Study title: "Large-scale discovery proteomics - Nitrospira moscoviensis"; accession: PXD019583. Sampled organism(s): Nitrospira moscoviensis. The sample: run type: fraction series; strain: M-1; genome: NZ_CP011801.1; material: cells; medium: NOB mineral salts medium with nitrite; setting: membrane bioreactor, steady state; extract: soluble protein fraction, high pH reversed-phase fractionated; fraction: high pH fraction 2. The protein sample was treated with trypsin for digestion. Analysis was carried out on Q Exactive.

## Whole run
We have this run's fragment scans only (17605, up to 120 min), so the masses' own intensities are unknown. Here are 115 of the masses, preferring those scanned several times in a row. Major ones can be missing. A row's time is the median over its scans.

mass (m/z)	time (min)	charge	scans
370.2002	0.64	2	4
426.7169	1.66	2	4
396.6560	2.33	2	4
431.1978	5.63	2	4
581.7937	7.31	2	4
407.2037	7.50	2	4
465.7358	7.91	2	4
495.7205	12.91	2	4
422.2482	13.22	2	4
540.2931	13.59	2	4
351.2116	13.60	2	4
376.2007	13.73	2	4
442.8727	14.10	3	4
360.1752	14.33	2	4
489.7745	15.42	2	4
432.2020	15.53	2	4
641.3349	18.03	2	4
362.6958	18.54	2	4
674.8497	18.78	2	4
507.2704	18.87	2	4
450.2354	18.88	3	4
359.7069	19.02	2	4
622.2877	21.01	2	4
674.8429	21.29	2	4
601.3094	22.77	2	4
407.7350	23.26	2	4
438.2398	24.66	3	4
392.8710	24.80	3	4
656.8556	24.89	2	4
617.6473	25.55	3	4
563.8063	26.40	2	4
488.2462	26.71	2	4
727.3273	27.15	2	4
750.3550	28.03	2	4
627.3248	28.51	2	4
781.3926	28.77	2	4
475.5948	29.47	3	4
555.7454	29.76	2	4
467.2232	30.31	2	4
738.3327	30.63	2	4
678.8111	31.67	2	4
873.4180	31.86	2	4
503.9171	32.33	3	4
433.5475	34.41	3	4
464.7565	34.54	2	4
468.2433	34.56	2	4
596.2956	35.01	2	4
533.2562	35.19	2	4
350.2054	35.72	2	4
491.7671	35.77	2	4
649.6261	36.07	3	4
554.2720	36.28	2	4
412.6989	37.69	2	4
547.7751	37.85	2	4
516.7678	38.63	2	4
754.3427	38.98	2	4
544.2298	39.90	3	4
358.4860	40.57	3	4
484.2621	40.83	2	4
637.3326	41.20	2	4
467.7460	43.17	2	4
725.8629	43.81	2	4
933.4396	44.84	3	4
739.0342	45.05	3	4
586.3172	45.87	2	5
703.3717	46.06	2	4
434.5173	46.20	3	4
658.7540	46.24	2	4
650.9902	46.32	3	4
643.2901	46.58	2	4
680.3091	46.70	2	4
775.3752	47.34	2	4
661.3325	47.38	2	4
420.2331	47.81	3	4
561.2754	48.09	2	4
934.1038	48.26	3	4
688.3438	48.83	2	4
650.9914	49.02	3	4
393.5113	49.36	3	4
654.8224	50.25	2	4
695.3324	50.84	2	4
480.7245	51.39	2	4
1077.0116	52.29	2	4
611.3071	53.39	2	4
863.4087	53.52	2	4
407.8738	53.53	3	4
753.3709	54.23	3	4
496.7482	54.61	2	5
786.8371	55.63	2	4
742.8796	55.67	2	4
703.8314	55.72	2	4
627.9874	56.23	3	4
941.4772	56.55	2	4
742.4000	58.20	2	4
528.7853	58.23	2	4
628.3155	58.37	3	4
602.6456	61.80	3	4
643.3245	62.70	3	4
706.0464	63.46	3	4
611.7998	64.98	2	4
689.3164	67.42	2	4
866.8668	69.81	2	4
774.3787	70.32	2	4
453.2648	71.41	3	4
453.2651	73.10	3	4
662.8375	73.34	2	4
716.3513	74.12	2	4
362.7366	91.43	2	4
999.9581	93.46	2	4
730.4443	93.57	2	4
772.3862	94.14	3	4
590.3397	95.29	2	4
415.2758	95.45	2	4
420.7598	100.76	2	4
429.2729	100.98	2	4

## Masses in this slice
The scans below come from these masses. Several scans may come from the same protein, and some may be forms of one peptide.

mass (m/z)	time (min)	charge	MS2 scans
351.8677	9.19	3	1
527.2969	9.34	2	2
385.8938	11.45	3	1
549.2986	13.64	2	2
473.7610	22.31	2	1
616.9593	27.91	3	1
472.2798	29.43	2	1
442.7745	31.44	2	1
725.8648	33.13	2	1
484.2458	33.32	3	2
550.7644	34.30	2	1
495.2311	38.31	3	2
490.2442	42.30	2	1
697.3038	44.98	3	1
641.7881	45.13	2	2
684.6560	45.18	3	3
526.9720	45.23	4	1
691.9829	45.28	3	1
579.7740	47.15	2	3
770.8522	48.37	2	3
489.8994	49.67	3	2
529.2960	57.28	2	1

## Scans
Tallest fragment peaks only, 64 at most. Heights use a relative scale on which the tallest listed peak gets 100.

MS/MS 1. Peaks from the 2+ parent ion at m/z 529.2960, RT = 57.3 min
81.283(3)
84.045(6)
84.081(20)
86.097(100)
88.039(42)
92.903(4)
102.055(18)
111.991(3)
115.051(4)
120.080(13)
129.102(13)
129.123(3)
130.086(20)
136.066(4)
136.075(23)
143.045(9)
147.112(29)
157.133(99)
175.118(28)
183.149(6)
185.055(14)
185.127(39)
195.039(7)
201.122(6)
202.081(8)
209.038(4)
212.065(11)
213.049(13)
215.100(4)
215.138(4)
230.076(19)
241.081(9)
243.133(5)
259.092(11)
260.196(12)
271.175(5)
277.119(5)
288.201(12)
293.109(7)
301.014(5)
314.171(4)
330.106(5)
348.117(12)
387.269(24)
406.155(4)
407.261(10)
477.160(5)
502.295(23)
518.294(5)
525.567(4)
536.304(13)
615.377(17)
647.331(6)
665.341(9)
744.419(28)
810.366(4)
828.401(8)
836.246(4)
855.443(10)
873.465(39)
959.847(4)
Ranked matches: {"ALEEIDVLR": "confident, 99%"}
From: Transcriptional regulator, NifA subfamily, Fis Family (NITMOv2_4144, A0A0K2GHW8)
Matched peaks: 84.045 Imm-E-H2O, 86.097 Imm-L/I, 88.039 Imm-D, 102.055 Imm-E, 157.133 a2, 175.118 y1, 185.127 b2, 215.100 internal-DV, 215.138 internal-LE-CO, 241.081 internal-EE-H2O, 243.133 internal-LE, 259.092 internal-EE, 271.175 y2-NH3, 288.201 y2, 314.171 b3, 387.269 y3, 502.295 y4, 615.377 y5, 744.419 y6, 855.443 y7-H2O, 873.465 y7

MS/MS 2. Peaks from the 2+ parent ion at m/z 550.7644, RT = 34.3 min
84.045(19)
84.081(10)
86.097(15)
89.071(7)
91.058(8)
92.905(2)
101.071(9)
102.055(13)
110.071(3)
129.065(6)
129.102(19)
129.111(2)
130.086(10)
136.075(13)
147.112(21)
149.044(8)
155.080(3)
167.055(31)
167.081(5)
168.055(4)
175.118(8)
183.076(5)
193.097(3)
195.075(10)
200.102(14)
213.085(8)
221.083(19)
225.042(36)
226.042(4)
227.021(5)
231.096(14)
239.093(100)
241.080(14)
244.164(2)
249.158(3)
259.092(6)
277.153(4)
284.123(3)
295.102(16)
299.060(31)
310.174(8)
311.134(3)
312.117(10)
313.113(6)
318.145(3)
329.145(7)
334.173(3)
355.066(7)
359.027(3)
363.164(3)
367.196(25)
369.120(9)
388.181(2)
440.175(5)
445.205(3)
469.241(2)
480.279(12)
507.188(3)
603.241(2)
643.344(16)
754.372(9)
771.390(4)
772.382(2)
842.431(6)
Ranked matches: {"EEAQYLGYK": "confident, 99%"}
From: Metal-dependent carboxypeptidase (NITMOv2_0918, A0A0K2G9S9)
Matched peaks: 84.045 Imm-E-H2O, 84.081 Imm-K-NH3, 86.097 Imm-L/I, 101.071 Imm-Q, 102.055 a1, 129.102 y1-H2O, 130.086 y1-NH3, 136.075 Imm-Y, 147.112 y1, 231.096 a2, 241.080 b2-H2O, 259.092 b2, 310.174 y2, 311.134 internal-EAQ-H2O, 312.117 b3-H2O, 329.145 internal-EAQ, 334.173 internal-YLG, 363.164 internal-AQY, 367.196 y3, 440.175 b4-H2O, 480.279 y4, 603.241 b5-H2O, 643.344 y5, 754.372 y6-NH3, 771.390 y6, 842.431 y7

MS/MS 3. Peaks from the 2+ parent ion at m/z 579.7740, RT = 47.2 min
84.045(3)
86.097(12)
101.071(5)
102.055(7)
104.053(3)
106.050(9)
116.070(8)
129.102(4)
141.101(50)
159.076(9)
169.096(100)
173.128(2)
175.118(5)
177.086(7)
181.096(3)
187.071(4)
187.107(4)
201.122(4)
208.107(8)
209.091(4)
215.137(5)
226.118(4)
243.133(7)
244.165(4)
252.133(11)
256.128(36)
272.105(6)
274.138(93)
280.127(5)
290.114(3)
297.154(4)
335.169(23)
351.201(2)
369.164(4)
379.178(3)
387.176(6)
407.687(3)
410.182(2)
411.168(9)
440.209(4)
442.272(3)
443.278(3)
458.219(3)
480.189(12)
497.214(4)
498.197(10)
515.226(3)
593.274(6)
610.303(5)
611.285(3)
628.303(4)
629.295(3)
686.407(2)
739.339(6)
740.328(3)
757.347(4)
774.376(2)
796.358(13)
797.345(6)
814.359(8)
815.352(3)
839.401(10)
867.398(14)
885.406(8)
Ranked matches: {"QPAMSLEGAPAS": "confident, 99%"}
From: Small ribosomal subunit protein uS2 (rpsB, A0A0K2GB56)
Matched peaks: 84.045 Imm-E-H2O, 86.097 Imm-L/I, 101.071 a1, 102.055 Imm-E, 104.053 Imm-M, 106.050 y1, 141.101 internal-PA-CO, 159.076 y2-H2O, 169.096 internal-PA, 173.128 internal-SL-CO, 177.086 y2, 187.071 internal-EG, 201.122 internal-SL, 208.107 b2-H2O, 209.091 b2-NH3, 215.137 internal-LE-CO, 226.118 b2, 243.133 internal-LE, 256.128 y3-H2O, 272.105 internal-AMS-H2O, 274.138 y3, 280.127 b3-NH3, 290.114 internal-AMS, 297.154 b3, 410.182 b4-H2O, 411.168 b4-NH3, 497.214 b5-H2O, 498.197 b5-NH3, 515.226 b5, 610.303 b6-H2O, 611.285 b6-NH3, 628.303 b6, 629.295 internal-PAMSLE, 739.339 b7-H2O, 740.328 b7-NH3, 757.347 b7, 796.358 b8-H2O, 797.345 b8-NH3, 867.398 b9-H2O, 885.406 b9

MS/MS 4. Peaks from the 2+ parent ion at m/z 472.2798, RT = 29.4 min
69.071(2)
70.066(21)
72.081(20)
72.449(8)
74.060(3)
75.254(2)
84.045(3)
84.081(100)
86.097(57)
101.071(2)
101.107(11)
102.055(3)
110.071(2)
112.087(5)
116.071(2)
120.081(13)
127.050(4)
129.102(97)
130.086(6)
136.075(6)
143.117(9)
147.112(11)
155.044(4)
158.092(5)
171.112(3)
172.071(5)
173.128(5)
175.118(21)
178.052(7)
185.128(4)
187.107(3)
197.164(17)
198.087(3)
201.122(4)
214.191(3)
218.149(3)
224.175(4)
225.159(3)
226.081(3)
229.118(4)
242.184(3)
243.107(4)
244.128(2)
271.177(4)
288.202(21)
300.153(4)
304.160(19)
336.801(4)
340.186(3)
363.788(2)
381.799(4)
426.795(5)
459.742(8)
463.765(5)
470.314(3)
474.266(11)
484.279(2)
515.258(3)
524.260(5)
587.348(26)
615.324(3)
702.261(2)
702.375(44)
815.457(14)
Ranked matches: {"KIDIGEIR": "confident, 99%"}
From: AsmA domain-containing protein (NITMOv2_0201, A0A0K2G6P0)
Matched peaks: 84.045 Imm-E-H2O, 84.081 Imm-K-NH3, 86.097 Imm-L/I, 101.107 a1, 102.055 Imm-E, 112.087 Imm-R-NH3, 158.092 y1-NH3, 175.118 y1, 214.191 a2, 224.175 b2-H2O, 225.159 b2-NH3, 242.184 b2, 271.177 y2-NH3, 288.202 y2, 300.153 internal-IGE, 340.186 b3-NH3, 463.765 precursor-NH3(2+), 474.266 y4, 587.348 y5, 702.375 y6, 815.457 y7

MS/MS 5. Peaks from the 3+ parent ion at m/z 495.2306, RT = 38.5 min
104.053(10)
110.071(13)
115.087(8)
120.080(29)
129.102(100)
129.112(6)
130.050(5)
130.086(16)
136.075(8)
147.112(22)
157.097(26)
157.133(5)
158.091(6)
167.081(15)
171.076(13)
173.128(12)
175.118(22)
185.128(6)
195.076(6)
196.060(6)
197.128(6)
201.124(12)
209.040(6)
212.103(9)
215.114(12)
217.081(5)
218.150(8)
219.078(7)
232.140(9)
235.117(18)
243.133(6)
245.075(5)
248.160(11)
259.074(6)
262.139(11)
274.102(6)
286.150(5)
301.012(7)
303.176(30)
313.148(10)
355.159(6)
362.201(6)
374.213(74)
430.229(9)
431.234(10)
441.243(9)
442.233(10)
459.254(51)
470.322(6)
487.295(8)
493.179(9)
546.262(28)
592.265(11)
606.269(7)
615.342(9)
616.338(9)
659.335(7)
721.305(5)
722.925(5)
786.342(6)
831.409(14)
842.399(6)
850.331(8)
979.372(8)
Ranked matches: {"EM(+15.99)PHLEDEIAAGR": "confident, 99%"}
From: Metal-dependent carboxypeptidase (NITMOv2_0918, A0A0K2G9S9)
Matched peaks: 104.053 Imm-M, 110.071 Imm-H, 129.112 Imm-R, 158.091 y1-NH3, 175.118 y1, 215.114 y2-NH3, 232.140 y2, 259.074 b2-H2O, 286.150 y3-NH3, 303.176 y3, 374.213 y4, 487.295 y5, 493.179 b4-H2O, 606.269 b5-H2O, 616.338 y6, 842.399 y8-H2O, 850.331 b7-H2O, 979.372 b8-H2O

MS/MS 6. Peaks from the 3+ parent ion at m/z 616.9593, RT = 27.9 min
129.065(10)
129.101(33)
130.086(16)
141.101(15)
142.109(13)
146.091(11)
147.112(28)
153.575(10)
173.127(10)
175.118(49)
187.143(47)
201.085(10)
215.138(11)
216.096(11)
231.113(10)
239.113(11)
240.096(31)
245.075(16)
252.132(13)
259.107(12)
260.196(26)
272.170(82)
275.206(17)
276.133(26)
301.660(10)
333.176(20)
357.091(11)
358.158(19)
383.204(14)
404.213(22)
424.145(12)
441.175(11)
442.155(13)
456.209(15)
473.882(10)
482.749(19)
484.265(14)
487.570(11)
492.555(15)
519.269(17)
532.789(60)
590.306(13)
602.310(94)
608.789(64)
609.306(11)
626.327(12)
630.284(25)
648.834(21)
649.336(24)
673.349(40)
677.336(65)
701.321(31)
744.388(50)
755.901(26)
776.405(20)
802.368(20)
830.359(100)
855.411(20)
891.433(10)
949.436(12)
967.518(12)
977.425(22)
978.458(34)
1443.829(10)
Ranked matches: {"SQREEAEFQAAPTAGEK": "confident, 99%"}
From: Small ribosomal subunit protein uS2 (rpsB, A0A0K2GB56)
Matched peaks: 129.101 y1-H2O, 130.086 y1-NH3, 147.112 y1, 216.096 b2, 301.660 y6(2+), 333.176 y3, 404.213 y4, 456.209 internal-PTAGE, 602.310 y6, 630.284 b5, 673.349 y7, 701.321 b6, 744.388 y8, 802.368 a7, 830.359 b7, 855.411 y9-NH3, 949.436 a8, 977.425 b8
Further peaks fit a co-eluting peptide: QQSDVSAAMAAR/2 at m/z 617.79, with 175.118 y1, 519.269 y5, 590.306 y6, 677.336 y7, 776.405 y8, 891.433 y9, 978.458 y10

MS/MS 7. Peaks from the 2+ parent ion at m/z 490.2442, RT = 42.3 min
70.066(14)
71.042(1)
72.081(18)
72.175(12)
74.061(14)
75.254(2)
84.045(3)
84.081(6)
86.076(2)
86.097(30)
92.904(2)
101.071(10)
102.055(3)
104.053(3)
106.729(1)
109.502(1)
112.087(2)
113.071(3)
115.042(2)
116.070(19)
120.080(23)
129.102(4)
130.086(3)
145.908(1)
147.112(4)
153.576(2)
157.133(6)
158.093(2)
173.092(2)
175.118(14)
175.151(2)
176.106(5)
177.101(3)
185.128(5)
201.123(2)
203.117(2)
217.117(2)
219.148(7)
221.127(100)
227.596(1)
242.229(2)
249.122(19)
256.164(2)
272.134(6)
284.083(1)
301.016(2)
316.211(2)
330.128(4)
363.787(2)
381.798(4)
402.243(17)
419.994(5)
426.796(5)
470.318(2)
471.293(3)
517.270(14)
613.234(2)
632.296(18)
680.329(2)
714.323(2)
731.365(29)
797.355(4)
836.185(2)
Ranked matches: {"TFVDDLNR": "confident, 99%"}
From: Putative Vitamin B12 import system, periplasmic binding protein BtuF (NITMOv2_1827, A0A0K2GCB6)
Matched peaks: 72.081 Imm-V, 74.061 a1, 86.097 Imm-L/I, 112.087 Imm-R-NH3, 120.080 Imm-F, 158.093 y1-NH3, 175.118 y1, 221.127 a2, 249.122 b2, 272.134 y2-NH3, 330.128 internal-VDD, 402.243 y3, 517.270 y4, 632.296 y5, 731.365 y6

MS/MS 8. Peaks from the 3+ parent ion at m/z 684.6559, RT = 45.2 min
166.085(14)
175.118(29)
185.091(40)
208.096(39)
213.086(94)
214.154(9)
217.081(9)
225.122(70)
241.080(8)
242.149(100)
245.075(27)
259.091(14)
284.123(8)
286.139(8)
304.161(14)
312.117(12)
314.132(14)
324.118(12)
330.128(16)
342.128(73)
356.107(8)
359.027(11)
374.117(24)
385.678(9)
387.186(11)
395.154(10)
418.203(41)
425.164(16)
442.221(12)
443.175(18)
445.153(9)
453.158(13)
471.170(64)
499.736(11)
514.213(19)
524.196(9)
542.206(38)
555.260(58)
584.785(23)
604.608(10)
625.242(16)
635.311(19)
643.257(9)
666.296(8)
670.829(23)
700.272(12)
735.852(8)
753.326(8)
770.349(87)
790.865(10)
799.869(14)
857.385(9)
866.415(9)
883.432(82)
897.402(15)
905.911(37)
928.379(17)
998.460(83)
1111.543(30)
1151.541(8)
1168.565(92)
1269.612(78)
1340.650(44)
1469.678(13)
Ranked matches: {"IQPDEEATGLDLSQHNER": "confident, 99%"}
From: Ammonium transporter (amtB, A0A0K2G9S7)
Matched peaks: 175.118 y1, 185.091 internal-PD-CO, 213.086 internal-PD, 214.154 a2, 217.081 internal-DE-CO, 225.122 b2-NH3, 241.080 internal-EE-H2O, 242.149 b2, 245.075 internal-DE, 259.091 internal-EE, 286.139 internal-GLD, 304.161 y2, 312.117 internal-EEA-H2O, 324.118 internal-PDE-H2O, 330.128 internal-EEA, 342.128 internal-PDE, 356.107 internal-DEE-H2O, 374.117 internal-DEE, 385.678 y6(2+), 387.186 internal-TGLD, 418.203 y3, 442.221 y7(2+), 445.153 internal-DEEA, 471.170 internal-PDEE, 499.736 y8(2+), 542.206 internal-PDEEA, 555.260 y4, 584.785 y10(2+), 635.311 y11(2+), 643.257 internal-PDEEAT, 666.296 y5-NH3, 670.829 y12(2+), 753.326 y6-NH3, 770.349 y6, 790.865 y14-H2O(2+), 799.869 y14(2+), 857.385 y15(2+), 866.415 y7-NH3, 883.432 y7, 897.402 y16-NH3(2+), 905.911 y16(2+), 998.460 y8, 1111.543 y9, 1168.565 y10, 1269.612 y11, 1340.650 y12, 1469.678 y13

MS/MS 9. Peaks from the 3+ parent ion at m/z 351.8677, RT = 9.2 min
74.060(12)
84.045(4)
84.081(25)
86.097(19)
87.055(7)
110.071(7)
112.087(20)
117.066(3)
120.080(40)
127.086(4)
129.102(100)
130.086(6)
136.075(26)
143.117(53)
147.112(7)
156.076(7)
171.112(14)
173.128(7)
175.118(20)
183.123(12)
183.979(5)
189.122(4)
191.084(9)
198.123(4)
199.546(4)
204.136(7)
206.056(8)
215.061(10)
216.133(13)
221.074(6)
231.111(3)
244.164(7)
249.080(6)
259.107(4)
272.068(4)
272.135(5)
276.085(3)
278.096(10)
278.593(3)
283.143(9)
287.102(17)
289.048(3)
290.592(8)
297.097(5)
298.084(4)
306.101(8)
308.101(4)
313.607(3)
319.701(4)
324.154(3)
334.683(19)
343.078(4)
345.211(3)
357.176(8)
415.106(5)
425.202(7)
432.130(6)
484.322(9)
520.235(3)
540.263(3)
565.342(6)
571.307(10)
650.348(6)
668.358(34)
Ranked matches: {"AVSKPPETPK": "confident, 99%"}
From: DNA polymerase III subunit gamma/tau (dnaX, A0A0K2G706)
Matched peaks: 74.060 y1(2+), 84.045 Imm-E-H2O, 84.081 Imm-K-NH3, 129.102 y1-H2O, 130.086 y1-NH3, 143.117 a2, 147.112 y1, 171.112 b2, 244.164 y2, 324.154 internal-PPE, 334.683 y6(2+), 345.211 y3, 425.202 internal-PPET, 571.307 y5, 650.348 y6-H2O, 668.358 y6

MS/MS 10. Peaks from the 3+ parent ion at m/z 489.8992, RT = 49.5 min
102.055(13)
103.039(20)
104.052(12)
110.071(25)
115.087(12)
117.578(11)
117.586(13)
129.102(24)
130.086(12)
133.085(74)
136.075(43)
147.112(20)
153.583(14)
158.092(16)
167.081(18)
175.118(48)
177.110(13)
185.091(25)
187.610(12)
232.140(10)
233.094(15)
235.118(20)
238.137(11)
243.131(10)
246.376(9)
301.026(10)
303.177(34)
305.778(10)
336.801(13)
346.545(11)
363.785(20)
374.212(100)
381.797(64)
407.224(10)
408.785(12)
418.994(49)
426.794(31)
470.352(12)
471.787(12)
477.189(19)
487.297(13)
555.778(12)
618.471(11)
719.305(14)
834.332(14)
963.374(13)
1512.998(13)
Relative to scan 5, the neutral mass is about 15.99 Da lighter. Recurring here: that scan's y1, y2, y3, y4 and y5.
Ranked matches: {"EMPHLEDEIAAGR": "confident, 99%"}
From: Metal-dependent carboxypeptidase (NITMOv2_0918, A0A0K2G9S9)
Matched peaks: 102.055 a1, 104.052 Imm-M, 110.071 Imm-H, 158.092 y1-NH3, 175.118 y1, 187.610 y4(2+), 232.140 y2, 233.094 a2, 303.177 y3, 374.212 y4, 477.189 b4-H2O, 487.297 y5, 555.778 y10(2+)

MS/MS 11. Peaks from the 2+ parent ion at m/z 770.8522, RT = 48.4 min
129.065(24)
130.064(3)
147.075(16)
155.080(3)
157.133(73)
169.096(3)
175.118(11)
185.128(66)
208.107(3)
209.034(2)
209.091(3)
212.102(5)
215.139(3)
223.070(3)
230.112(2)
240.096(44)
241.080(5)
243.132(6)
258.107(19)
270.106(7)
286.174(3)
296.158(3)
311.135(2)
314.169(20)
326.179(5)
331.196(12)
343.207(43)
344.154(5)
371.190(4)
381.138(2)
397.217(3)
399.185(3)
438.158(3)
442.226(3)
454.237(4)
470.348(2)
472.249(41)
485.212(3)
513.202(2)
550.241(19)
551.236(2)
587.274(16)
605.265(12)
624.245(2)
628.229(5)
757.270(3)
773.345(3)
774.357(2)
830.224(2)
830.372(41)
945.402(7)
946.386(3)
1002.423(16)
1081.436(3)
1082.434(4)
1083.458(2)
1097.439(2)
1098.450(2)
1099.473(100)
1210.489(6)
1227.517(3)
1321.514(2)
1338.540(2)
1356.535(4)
Ranked matches: {"ALEQPGDGWDEPAR": "confident, 99%"}
From: Metal-dependent carboxypeptidase (NITMOv2_0918, A0A0K2G9S9)
Matched peaks: 155.080 internal-PG, 157.133 a2, 169.096 internal-PA, 175.118 y1, 185.128 b2, 215.139 internal-LE-CO, 230.112 internal-EQ-CO, 240.096 internal-EQ-H2O, 243.132 internal-LE, 258.107 internal-EQ, 270.106 internal-PGD, 286.174 a3, 296.158 b3-H2O, 314.169 b3, 326.179 y3-NH3, 343.207 y3, 371.190 internal-LEQ, 442.226 b4, 454.237 y4-H2O, 472.249 y4, 550.241 y10(2+), 587.274 y5, 605.265 y11-H2O(2+), 628.229 internal-PGDGWD, 830.372 y7, 945.402 y8, 1002.423 y9, 1099.473 y10

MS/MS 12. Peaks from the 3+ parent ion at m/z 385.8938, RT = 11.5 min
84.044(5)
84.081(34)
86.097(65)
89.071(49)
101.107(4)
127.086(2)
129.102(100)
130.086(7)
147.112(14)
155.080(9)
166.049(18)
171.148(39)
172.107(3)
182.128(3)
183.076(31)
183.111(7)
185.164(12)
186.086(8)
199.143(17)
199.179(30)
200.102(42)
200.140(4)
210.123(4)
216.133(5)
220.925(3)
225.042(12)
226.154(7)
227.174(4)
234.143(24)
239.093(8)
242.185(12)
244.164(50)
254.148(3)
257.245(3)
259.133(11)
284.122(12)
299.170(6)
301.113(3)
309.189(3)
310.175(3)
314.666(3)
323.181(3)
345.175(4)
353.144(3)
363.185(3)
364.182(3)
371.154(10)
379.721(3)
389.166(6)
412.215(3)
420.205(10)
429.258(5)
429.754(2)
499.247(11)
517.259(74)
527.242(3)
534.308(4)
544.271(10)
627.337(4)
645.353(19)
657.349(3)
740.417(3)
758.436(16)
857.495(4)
Ranked matches: {"AQVVLKPGESK": "confident, 99%"}
From: EfeO-type cupredoxin-like domain-containing protein (NITMOv2_4492, A0A0K2GIV1)
Matched peaks: 84.044 Imm-E-H2O, 84.081 Imm-K-NH3, 86.097 Imm-L/I, 101.107 Imm-K, 127.086 internal-PG-CO, 129.102 y1-H2O, 130.086 y1-NH3, 147.112 y1, 155.080 internal-PG, 171.148 internal-VV-CO, 172.107 a2, 183.076 b2-NH3, 199.143 internal-VV, 200.102 b2, 216.133 y2-H2O, 226.154 internal-KP, 234.143 y2, 242.185 internal-LK, 259.133 y5(2+), 284.122 internal-PGE, 299.170 b3, 314.666 y6-NH3(2+), 323.181 y6(2+), 345.175 y3-H2O, 363.185 y3, 371.154 internal-PGES, 379.721 y7(2+), 412.215 internal-KPGE, 420.205 y4, 429.258 y8(2+), 499.247 y5-H2O, 517.259 y5, 534.308 y10-NH3(2+), 627.337 y6-H2O, 645.353 y6, 758.436 y7

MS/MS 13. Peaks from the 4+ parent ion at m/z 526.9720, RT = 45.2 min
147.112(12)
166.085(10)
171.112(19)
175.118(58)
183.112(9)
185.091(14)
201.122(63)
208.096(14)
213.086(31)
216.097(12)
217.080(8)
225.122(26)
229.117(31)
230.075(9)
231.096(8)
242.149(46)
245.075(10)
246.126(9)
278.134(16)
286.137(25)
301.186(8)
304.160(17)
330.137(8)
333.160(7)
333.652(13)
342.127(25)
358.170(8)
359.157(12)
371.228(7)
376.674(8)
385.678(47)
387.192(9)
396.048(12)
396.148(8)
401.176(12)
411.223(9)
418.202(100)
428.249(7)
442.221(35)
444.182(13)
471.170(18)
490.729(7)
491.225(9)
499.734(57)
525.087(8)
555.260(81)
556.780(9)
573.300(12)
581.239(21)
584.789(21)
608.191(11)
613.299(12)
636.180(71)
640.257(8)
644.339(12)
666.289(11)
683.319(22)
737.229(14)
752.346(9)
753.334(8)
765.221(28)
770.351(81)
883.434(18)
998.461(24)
Compared with scan 8, this peptide measures about 52.91 Da heavier. Recurring here: scan 8's y4, y6, y6(2+), y7, y7(2+), y8, y8(2+) and y10(2+).
Ranked matches: {"IQPDEEATGLDLSQHNER plus an iron(III) ion in place of three protons (+52.911 Da), site not determined": "probable, 90%"}
From: Ammonium transporter (amtB, A0A0K2G9S7)
Matched peaks: 171.112 internal-GL, 175.118 y1, 183.112 internal-LS-H2O, 201.122 internal-LS, 216.097 internal-SQ, 225.122 b2-NH3, 229.117 internal-LD, 242.149 b2, 278.134 y4(2+), 286.137 internal-GLD, 304.160 y2, 333.160 y5-H2O(2+), 333.652 y5-NH3(2+), 359.157 internal-EATG, 376.674 y6-H2O(2+), 385.678 y6(2+), 401.176 y3-NH3, 418.202 y3, 442.221 y7(2+), 490.729 y8-H2O(2+), 491.225 y8-NH3(2+), 499.734 y8(2+), 555.260 y4, 584.789 y10(2+), 636.180 b5, 666.289 y5-NH3, 683.319 y5, 737.229 a6, 752.346 y6-H2O, 765.221 b6, 770.351 y6, 883.434 y7, 998.461 y8

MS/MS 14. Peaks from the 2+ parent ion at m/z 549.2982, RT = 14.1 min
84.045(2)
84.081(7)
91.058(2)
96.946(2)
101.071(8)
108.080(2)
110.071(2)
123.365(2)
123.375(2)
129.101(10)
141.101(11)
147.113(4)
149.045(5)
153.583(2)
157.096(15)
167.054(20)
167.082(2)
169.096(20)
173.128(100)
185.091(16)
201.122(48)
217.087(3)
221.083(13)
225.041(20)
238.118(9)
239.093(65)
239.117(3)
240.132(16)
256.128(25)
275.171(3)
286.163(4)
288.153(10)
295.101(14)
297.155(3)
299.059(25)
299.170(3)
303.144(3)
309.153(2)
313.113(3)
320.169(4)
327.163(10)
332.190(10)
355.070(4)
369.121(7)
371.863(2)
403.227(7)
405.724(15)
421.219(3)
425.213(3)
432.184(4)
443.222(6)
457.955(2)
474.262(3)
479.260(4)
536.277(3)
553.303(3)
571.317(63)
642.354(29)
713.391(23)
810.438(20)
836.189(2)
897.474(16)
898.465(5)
Ranked matches: {"TVSPAAPAAGQK": "confident, 99%"}
From: DNA polymerase III subunit gamma/tau (dnaX, A0A0K2G706)
Matched peaks: 84.045 Imm-Q-NH3, 84.081 Imm-K-NH3, 101.071 Imm-Q, 129.101 y1-H2O, 141.101 internal-PA-CO, 147.113 y1, 157.096 internal-SP-CO, 167.082 internal-SP-H2O, 169.096 internal-PA, 173.128 a2, 185.091 internal-SP, 201.122 b2, 238.118 internal-SPA-H2O, 240.132 internal-PAA, 256.128 internal-SPA, 275.171 y2, 286.163 y6(2+), 288.153 b3, 297.155 internal-PAAG, 327.163 internal-SPAA, 332.190 y3, 403.227 y4, 405.724 y9(2+), 425.213 internal-PAAGQ, 474.262 y5, 479.260 internal-PAAPAA, 571.317 y6, 642.354 y7, 713.391 y8, 810.438 y9, 897.474 y10

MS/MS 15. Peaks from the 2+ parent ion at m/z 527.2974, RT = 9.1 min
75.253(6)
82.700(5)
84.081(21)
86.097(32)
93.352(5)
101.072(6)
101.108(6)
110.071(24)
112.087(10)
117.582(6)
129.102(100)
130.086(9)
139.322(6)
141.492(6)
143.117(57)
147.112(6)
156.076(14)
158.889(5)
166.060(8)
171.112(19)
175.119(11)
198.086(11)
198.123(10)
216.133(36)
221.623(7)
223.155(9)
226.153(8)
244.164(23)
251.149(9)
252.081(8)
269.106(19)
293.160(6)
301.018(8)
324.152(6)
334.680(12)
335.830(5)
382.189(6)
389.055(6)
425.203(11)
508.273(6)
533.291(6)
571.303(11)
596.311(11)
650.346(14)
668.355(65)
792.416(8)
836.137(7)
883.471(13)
Same neutral mass as scan 9, in a different charge state and at about the same time. Shared peaks include that scan's b2, y1, y2, y5, y6 and y6(2+).
Ranked matches: {"AVSKPPETPK": "confident, 99%"}
From: DNA polymerase III subunit gamma/tau (dnaX, A0A0K2G706)
Matched peaks: 84.081 Imm-K-NH3, 101.108 Imm-K, 129.102 y1-H2O, 130.086 y1-NH3, 143.117 a2, 147.112 y1, 171.112 b2, 226.153 y2-H2O, 244.164 y2, 324.152 internal-PPE, 334.680 y6(2+), 425.203 internal-PPET, 571.303 y5, 650.346 y6-H2O, 668.355 y6, 792.416 b8-H2O, 883.471 y8

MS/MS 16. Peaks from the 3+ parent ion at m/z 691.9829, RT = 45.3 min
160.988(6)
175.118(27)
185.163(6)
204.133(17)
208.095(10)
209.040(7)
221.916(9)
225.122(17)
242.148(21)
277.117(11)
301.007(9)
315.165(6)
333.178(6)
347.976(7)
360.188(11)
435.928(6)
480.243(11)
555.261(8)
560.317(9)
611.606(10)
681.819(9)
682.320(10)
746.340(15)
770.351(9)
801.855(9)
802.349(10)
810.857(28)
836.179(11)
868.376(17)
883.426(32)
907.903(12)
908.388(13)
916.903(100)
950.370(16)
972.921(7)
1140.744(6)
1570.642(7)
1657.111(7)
Relative to scan 8, this peptide measures about 21.98 Da heavier. The peaks in common include scan 8's b2, y1, y4, y6 and y7. Shifted by that mass, divided by the ion's charge: that scan's y12(2+) to 681.819, y14(2+) to 810.857, y15(2+) to 868.376, y16(2+) to 916.903.
Ranked matches: {"IQPDEEATGLDLSQHNER, carrying a sodium ion in place of a proton (+21.982 Da) at an undetermined site": "probable, 90%"}
From: Ammonium transporter (amtB, A0A0K2G9S7)
Matched peaks: 175.118 y1, 225.122 b2-NH3, 242.148 b2, 555.261 y4, 611.606 y16(3+), 681.819 y12(2+), 682.320 y12(2+) M+1, 746.340 y13(2+), 770.351 y6, 801.855 y14-H2O(2+), 802.349 y14-NH3(2+), 810.857 y14(2+), 868.376 y15(2+), 883.426 y7, 907.903 y16-H2O(2+), 908.388 y16-NH3(2+), 916.903 y16(2+)

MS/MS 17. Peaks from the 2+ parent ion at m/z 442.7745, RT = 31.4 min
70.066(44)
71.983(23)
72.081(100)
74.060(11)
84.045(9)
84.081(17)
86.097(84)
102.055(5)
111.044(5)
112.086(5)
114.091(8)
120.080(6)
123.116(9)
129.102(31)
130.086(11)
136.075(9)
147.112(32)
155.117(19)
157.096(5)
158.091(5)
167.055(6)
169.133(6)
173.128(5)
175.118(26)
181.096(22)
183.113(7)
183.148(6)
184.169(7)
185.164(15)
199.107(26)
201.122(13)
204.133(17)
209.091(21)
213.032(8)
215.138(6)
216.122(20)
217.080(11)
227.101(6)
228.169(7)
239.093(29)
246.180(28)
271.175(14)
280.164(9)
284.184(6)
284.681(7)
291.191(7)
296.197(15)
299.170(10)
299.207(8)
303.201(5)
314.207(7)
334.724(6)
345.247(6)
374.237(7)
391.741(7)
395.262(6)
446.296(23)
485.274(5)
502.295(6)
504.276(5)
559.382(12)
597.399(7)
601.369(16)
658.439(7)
Ranked matches: {"EPVITVVK": "confident, 99%"}
From: AsmA domain-containing protein (NITMOv2_0201, A0A0K2G6P0)
Matched peaks: 70.066 Imm-P, 72.081 Imm-V, 74.060 Imm-T, 84.045 Imm-E-H2O, 84.081 Imm-K-NH3, 86.097 Imm-L/I, 102.055 a1, 129.102 y1-H2O, 130.086 y1-NH3, 147.112 y1, 173.128 internal-TV-CO, 183.113 internal-TV-H2O, 199.107 a2, 201.122 internal-TV, 209.091 b2-H2O, 215.138 y4-NH3(2+), 227.101 b2, 228.169 y2-H2O, 246.180 y2, 296.197 internal-VIT-H2O, 314.207 internal-VIT, 345.247 y3, 446.296 y4, 559.382 y5, 658.439 y6

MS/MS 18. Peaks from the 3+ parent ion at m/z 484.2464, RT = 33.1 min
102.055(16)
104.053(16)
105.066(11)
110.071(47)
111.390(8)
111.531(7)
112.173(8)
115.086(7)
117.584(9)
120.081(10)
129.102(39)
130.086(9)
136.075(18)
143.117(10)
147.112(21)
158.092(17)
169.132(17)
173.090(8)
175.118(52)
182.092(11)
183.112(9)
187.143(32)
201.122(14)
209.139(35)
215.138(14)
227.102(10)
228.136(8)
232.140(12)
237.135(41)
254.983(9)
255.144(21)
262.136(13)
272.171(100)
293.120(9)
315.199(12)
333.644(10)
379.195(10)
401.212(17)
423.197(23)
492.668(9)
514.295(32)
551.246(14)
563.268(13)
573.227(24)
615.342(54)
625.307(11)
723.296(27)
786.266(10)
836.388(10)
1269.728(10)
Ranked matches: {"HVADQDGLTIEPR": "confident, 99%"}
From: DNA polymerase III subunit gamma/tau (dnaX, A0A0K2G706)
Matched peaks: 102.055 Imm-E, 110.071 Imm-H, 158.092 y1-NH3, 175.118 y1, 187.143 internal-LT-CO, 209.139 a2, 215.138 internal-LT, 227.102 internal-EP, 237.135 b2, 255.144 y2-NH3, 272.171 y2, 333.644 b6(2+), 401.212 y3, 423.197 b4, 514.295 y4, 551.246 b5, 615.342 y5, 723.296 b7, 836.388 b8

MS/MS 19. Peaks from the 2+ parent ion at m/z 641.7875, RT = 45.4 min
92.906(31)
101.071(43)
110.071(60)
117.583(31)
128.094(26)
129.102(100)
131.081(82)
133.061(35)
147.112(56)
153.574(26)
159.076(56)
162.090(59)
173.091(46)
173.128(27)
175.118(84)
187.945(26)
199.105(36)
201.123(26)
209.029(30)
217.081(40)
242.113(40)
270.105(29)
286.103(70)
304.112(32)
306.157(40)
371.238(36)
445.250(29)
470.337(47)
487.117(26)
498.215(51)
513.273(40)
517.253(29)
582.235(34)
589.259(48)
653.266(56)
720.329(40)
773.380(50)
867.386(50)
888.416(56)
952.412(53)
Ranked matches: {"SATADALAM(+15.99)EMR": "probable, 85%", "SATADALAMEM(+15.99)R": "unlikely, 15%"}
These differ only in where the modification sits.
From: Putative Vitamin B12 import system, periplasmic binding protein BtuF (NITMOv2_1827, A0A0K2GCB6)
Matched peaks, taking the likeliest candidate: 131.081 a2, 159.076 b2, 175.118 y1, 242.113 b3-H2O, 306.157 y2, 582.235 y4, 589.259 y11-H2O(2+), 653.266 y5, 888.416 y8-CH4SO, 952.412 y8

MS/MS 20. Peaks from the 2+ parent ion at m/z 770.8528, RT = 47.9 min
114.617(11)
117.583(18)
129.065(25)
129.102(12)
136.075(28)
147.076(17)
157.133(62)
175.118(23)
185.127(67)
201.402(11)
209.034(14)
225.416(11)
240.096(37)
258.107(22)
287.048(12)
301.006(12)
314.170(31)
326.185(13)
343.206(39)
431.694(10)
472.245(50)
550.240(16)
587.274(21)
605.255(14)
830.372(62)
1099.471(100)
Same precursor as scan 11 and at about the same time. Shared peaks include scan 11's b3, y1, y3, y4, y5, y7, y10 and y10(2+).
Ranked matches: {"ALEQPGDGWDEPAR": "confident, 99%"}
From: Metal-dependent carboxypeptidase (NITMOv2_0918, A0A0K2G9S9)
Matched peaks: 157.133 a2, 175.118 y1, 185.127 b2, 240.096 internal-EQ-H2O, 258.107 internal-EQ, 314.170 b3, 343.206 y3, 472.245 y4, 550.240 y10(2+), 587.274 y5, 830.372 y7, 1099.471 y10

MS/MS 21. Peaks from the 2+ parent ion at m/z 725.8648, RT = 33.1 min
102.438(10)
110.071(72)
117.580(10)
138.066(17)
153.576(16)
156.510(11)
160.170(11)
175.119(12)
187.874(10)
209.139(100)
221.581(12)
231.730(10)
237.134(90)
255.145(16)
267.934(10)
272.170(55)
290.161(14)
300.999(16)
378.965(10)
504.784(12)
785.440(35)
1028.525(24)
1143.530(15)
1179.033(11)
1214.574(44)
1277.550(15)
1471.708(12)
The same neutral mass as scan 18, in a different charge state and at about the same time. The peaks in common include scan 18's b2, y1 and y2.
Ranked matches: {"HVADQDGLTIEPR": "probable, 90%"}
From: DNA polymerase III subunit gamma/tau (dnaX, A0A0K2G706)
Matched peaks: 110.071 Imm-H, 175.119 y1, 209.139 a2, 237.134 b2, 255.145 y2-NH3, 272.170 y2, 290.161 b3-H2O, 785.440 y7, 1028.525 y9, 1214.574 y11

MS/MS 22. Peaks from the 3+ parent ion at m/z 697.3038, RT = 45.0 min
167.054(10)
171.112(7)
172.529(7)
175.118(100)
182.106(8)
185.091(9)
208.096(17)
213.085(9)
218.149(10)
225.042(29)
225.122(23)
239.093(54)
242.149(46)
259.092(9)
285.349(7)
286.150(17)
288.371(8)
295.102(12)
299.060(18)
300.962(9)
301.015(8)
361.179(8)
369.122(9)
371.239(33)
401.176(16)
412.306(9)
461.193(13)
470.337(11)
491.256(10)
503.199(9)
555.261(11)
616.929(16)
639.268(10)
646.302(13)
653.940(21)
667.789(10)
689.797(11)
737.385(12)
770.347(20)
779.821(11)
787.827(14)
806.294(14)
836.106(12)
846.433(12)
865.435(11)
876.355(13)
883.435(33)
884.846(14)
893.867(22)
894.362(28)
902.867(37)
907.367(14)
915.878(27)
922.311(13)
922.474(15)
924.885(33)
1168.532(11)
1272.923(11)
Ranked matches: {"IQPDEEATGLDLSQHNER + a calcium ion in place of two protons (+37.947 Da) (site open)": "possible, 40%"}
From: Ammonium transporter (amtB, A0A0K2G9S7), if the peptide is right
Matched peaks: 175.118 y1, 225.122 b2-NH3, 242.149 b2, 286.150 y2-H2O, 401.176 y3-NH3, 555.261 y4, 689.797 y12(2+), 770.347 y6, 876.355 y15(2+), 883.435 y7, 893.867 b16(2+), 894.362 b16(2+) M+1, 915.878 y16-H2O(2+), 924.885 y16(2+)

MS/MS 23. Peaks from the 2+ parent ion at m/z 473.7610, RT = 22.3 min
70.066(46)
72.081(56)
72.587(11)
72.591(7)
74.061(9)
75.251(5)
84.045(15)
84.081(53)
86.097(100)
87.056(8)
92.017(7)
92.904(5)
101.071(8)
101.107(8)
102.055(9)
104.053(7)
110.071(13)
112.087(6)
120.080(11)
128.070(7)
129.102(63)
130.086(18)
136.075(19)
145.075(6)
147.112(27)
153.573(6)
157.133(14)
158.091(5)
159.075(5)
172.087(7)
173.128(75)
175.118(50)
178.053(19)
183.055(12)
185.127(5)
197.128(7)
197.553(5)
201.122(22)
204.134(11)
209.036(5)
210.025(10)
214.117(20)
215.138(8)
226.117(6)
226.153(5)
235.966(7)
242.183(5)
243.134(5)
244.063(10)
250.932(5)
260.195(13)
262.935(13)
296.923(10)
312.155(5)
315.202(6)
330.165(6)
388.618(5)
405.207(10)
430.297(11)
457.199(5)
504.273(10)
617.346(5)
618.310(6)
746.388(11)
Ranked matches: {"SIEIVGSNK": "likely, 75%"}
From: Putative chemiosmotic efflux system B protein C (NITMOv2_1929, A0A0K2GBM1), if the peptide is right
Matched peaks: 72.081 Imm-V, 84.045 Imm-E-H2O, 84.081 Imm-K-NH3, 86.097 Imm-L/I, 87.056 Imm-N, 101.107 Imm-K, 102.055 Imm-E, 129.102 y1-H2O, 130.086 y1-NH3, 147.112 y1, 173.128 a2, 201.122 b2, 312.155 b3-H2O, 330.165 b3, 405.207 y4, 504.273 y5

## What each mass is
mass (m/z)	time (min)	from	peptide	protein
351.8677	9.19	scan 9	AVSKPPETPK	dnaX
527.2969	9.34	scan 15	AVSKPPETPK	dnaX
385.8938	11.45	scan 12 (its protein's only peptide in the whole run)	AQVVLKPGESK	EfeO-type cupredoxin-like domain-containing protein (A0A0K2GIV1) (rests on one peptide)
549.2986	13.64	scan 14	TVSPAAPAAGQK	dnaX
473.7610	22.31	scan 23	SIEIVGSNK (uncertain)	Putative chemiosmotic efflux system B protein C (A0A0K2GBM1), if the peptide is right
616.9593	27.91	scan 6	SQREEAEFQAAPTAGEK	rpsB
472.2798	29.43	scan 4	KIDIGEIR	AsmA domain-containing protein (A0A0K2G6P0)
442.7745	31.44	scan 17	EPVITVVK	AsmA domain-containing protein (A0A0K2G6P0)
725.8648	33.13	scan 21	HVADQDGLTIEPR	dnaX
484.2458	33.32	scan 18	HVADQDGLTIEPR	dnaX
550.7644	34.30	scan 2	EEAQYLGYK	Metal-dependent carboxypeptidase (A0A0K2G9S9)
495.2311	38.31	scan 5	EM(+15.99)PHLEDEIAAGR	Metal-dependent carboxypeptidase (A0A0K2G9S9)
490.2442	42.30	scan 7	TFVDDLNR	Putative Vitamin B12 import system, periplasmic binding protein BtuF (A0A0K2GCB6)
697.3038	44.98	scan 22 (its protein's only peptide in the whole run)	IQPDEEATGLDLSQHNER plus a calcium ion in place of two protons (+37.947 Da), site not determined (only a guess)	amtB, if the peptide is right (rests on one peptide)
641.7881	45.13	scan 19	SATADALAM(+15.99)EMR (site uncertain)	Putative Vitamin B12 import system, periplasmic binding protein BtuF (A0A0K2GCB6)
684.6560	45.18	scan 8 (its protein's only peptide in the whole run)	IQPDEEATGLDLSQHNER	amtB (rests on one peptide)
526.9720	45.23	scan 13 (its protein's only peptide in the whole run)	IQPDEEATGLDLSQHNER plus an iron(III) ion in place of three protons (+52.911 Da), site not determined	amtB (rests on one peptide)
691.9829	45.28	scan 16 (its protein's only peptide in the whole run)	IQPDEEATGLDLSQHNER with a sodium ion in place of a proton (+21.982 Da); the site is not settled	amtB (rests on one peptide)
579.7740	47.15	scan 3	QPAMSLEGAPAS	rpsB
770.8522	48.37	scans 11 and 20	ALEQPGDGWDEPAR	Metal-dependent carboxypeptidase (A0A0K2G9S9)
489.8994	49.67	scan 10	EMPHLEDEIAAGR	Metal-dependent carboxypeptidase (A0A0K2G9S9)
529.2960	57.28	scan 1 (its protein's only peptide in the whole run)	ALEEIDVLR	Transcriptional regulator, NifA subfamily, Fis Family (A0A0K2GHW8) (rests on one peptide)

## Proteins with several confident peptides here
- Scans 2, 5, 10, 11 and 20: 3 peptides of Metal-dependent carboxypeptidase (NITMOv2_0918, A0A0K2G9S9). These scans cover residues 78-91, 151-159 and 446-458 of its 510 residues.
- Scans 3 and 6: 2 peptides of Small ribosomal subunit protein uS2 (rpsB, A0A0K2GB56). These scans cover residues 229-257 of its 257 residues.
- Scans 4 and 17: 2 peptides of AsmA domain-containing protein (NITMOv2_0201, A0A0K2G6P0). These scans cover residues 45-52 and 108-115 of its 549 residues.
- Scans 7 and 19: 2 peptides of Putative Vitamin B12 import system, periplasmic binding protein BtuF (NITMOv2_1827, A0A0K2GCB6). These scans cover residues 22-29 and 144-155 of its 290 residues.
- Scans 9, 14, 15, 18 and 21: 3 peptides of DNA polymerase III subunit gamma/tau (dnaX, A0A0K2G706). These scans cover residues 189-201 and 413-434 of its 592 residues.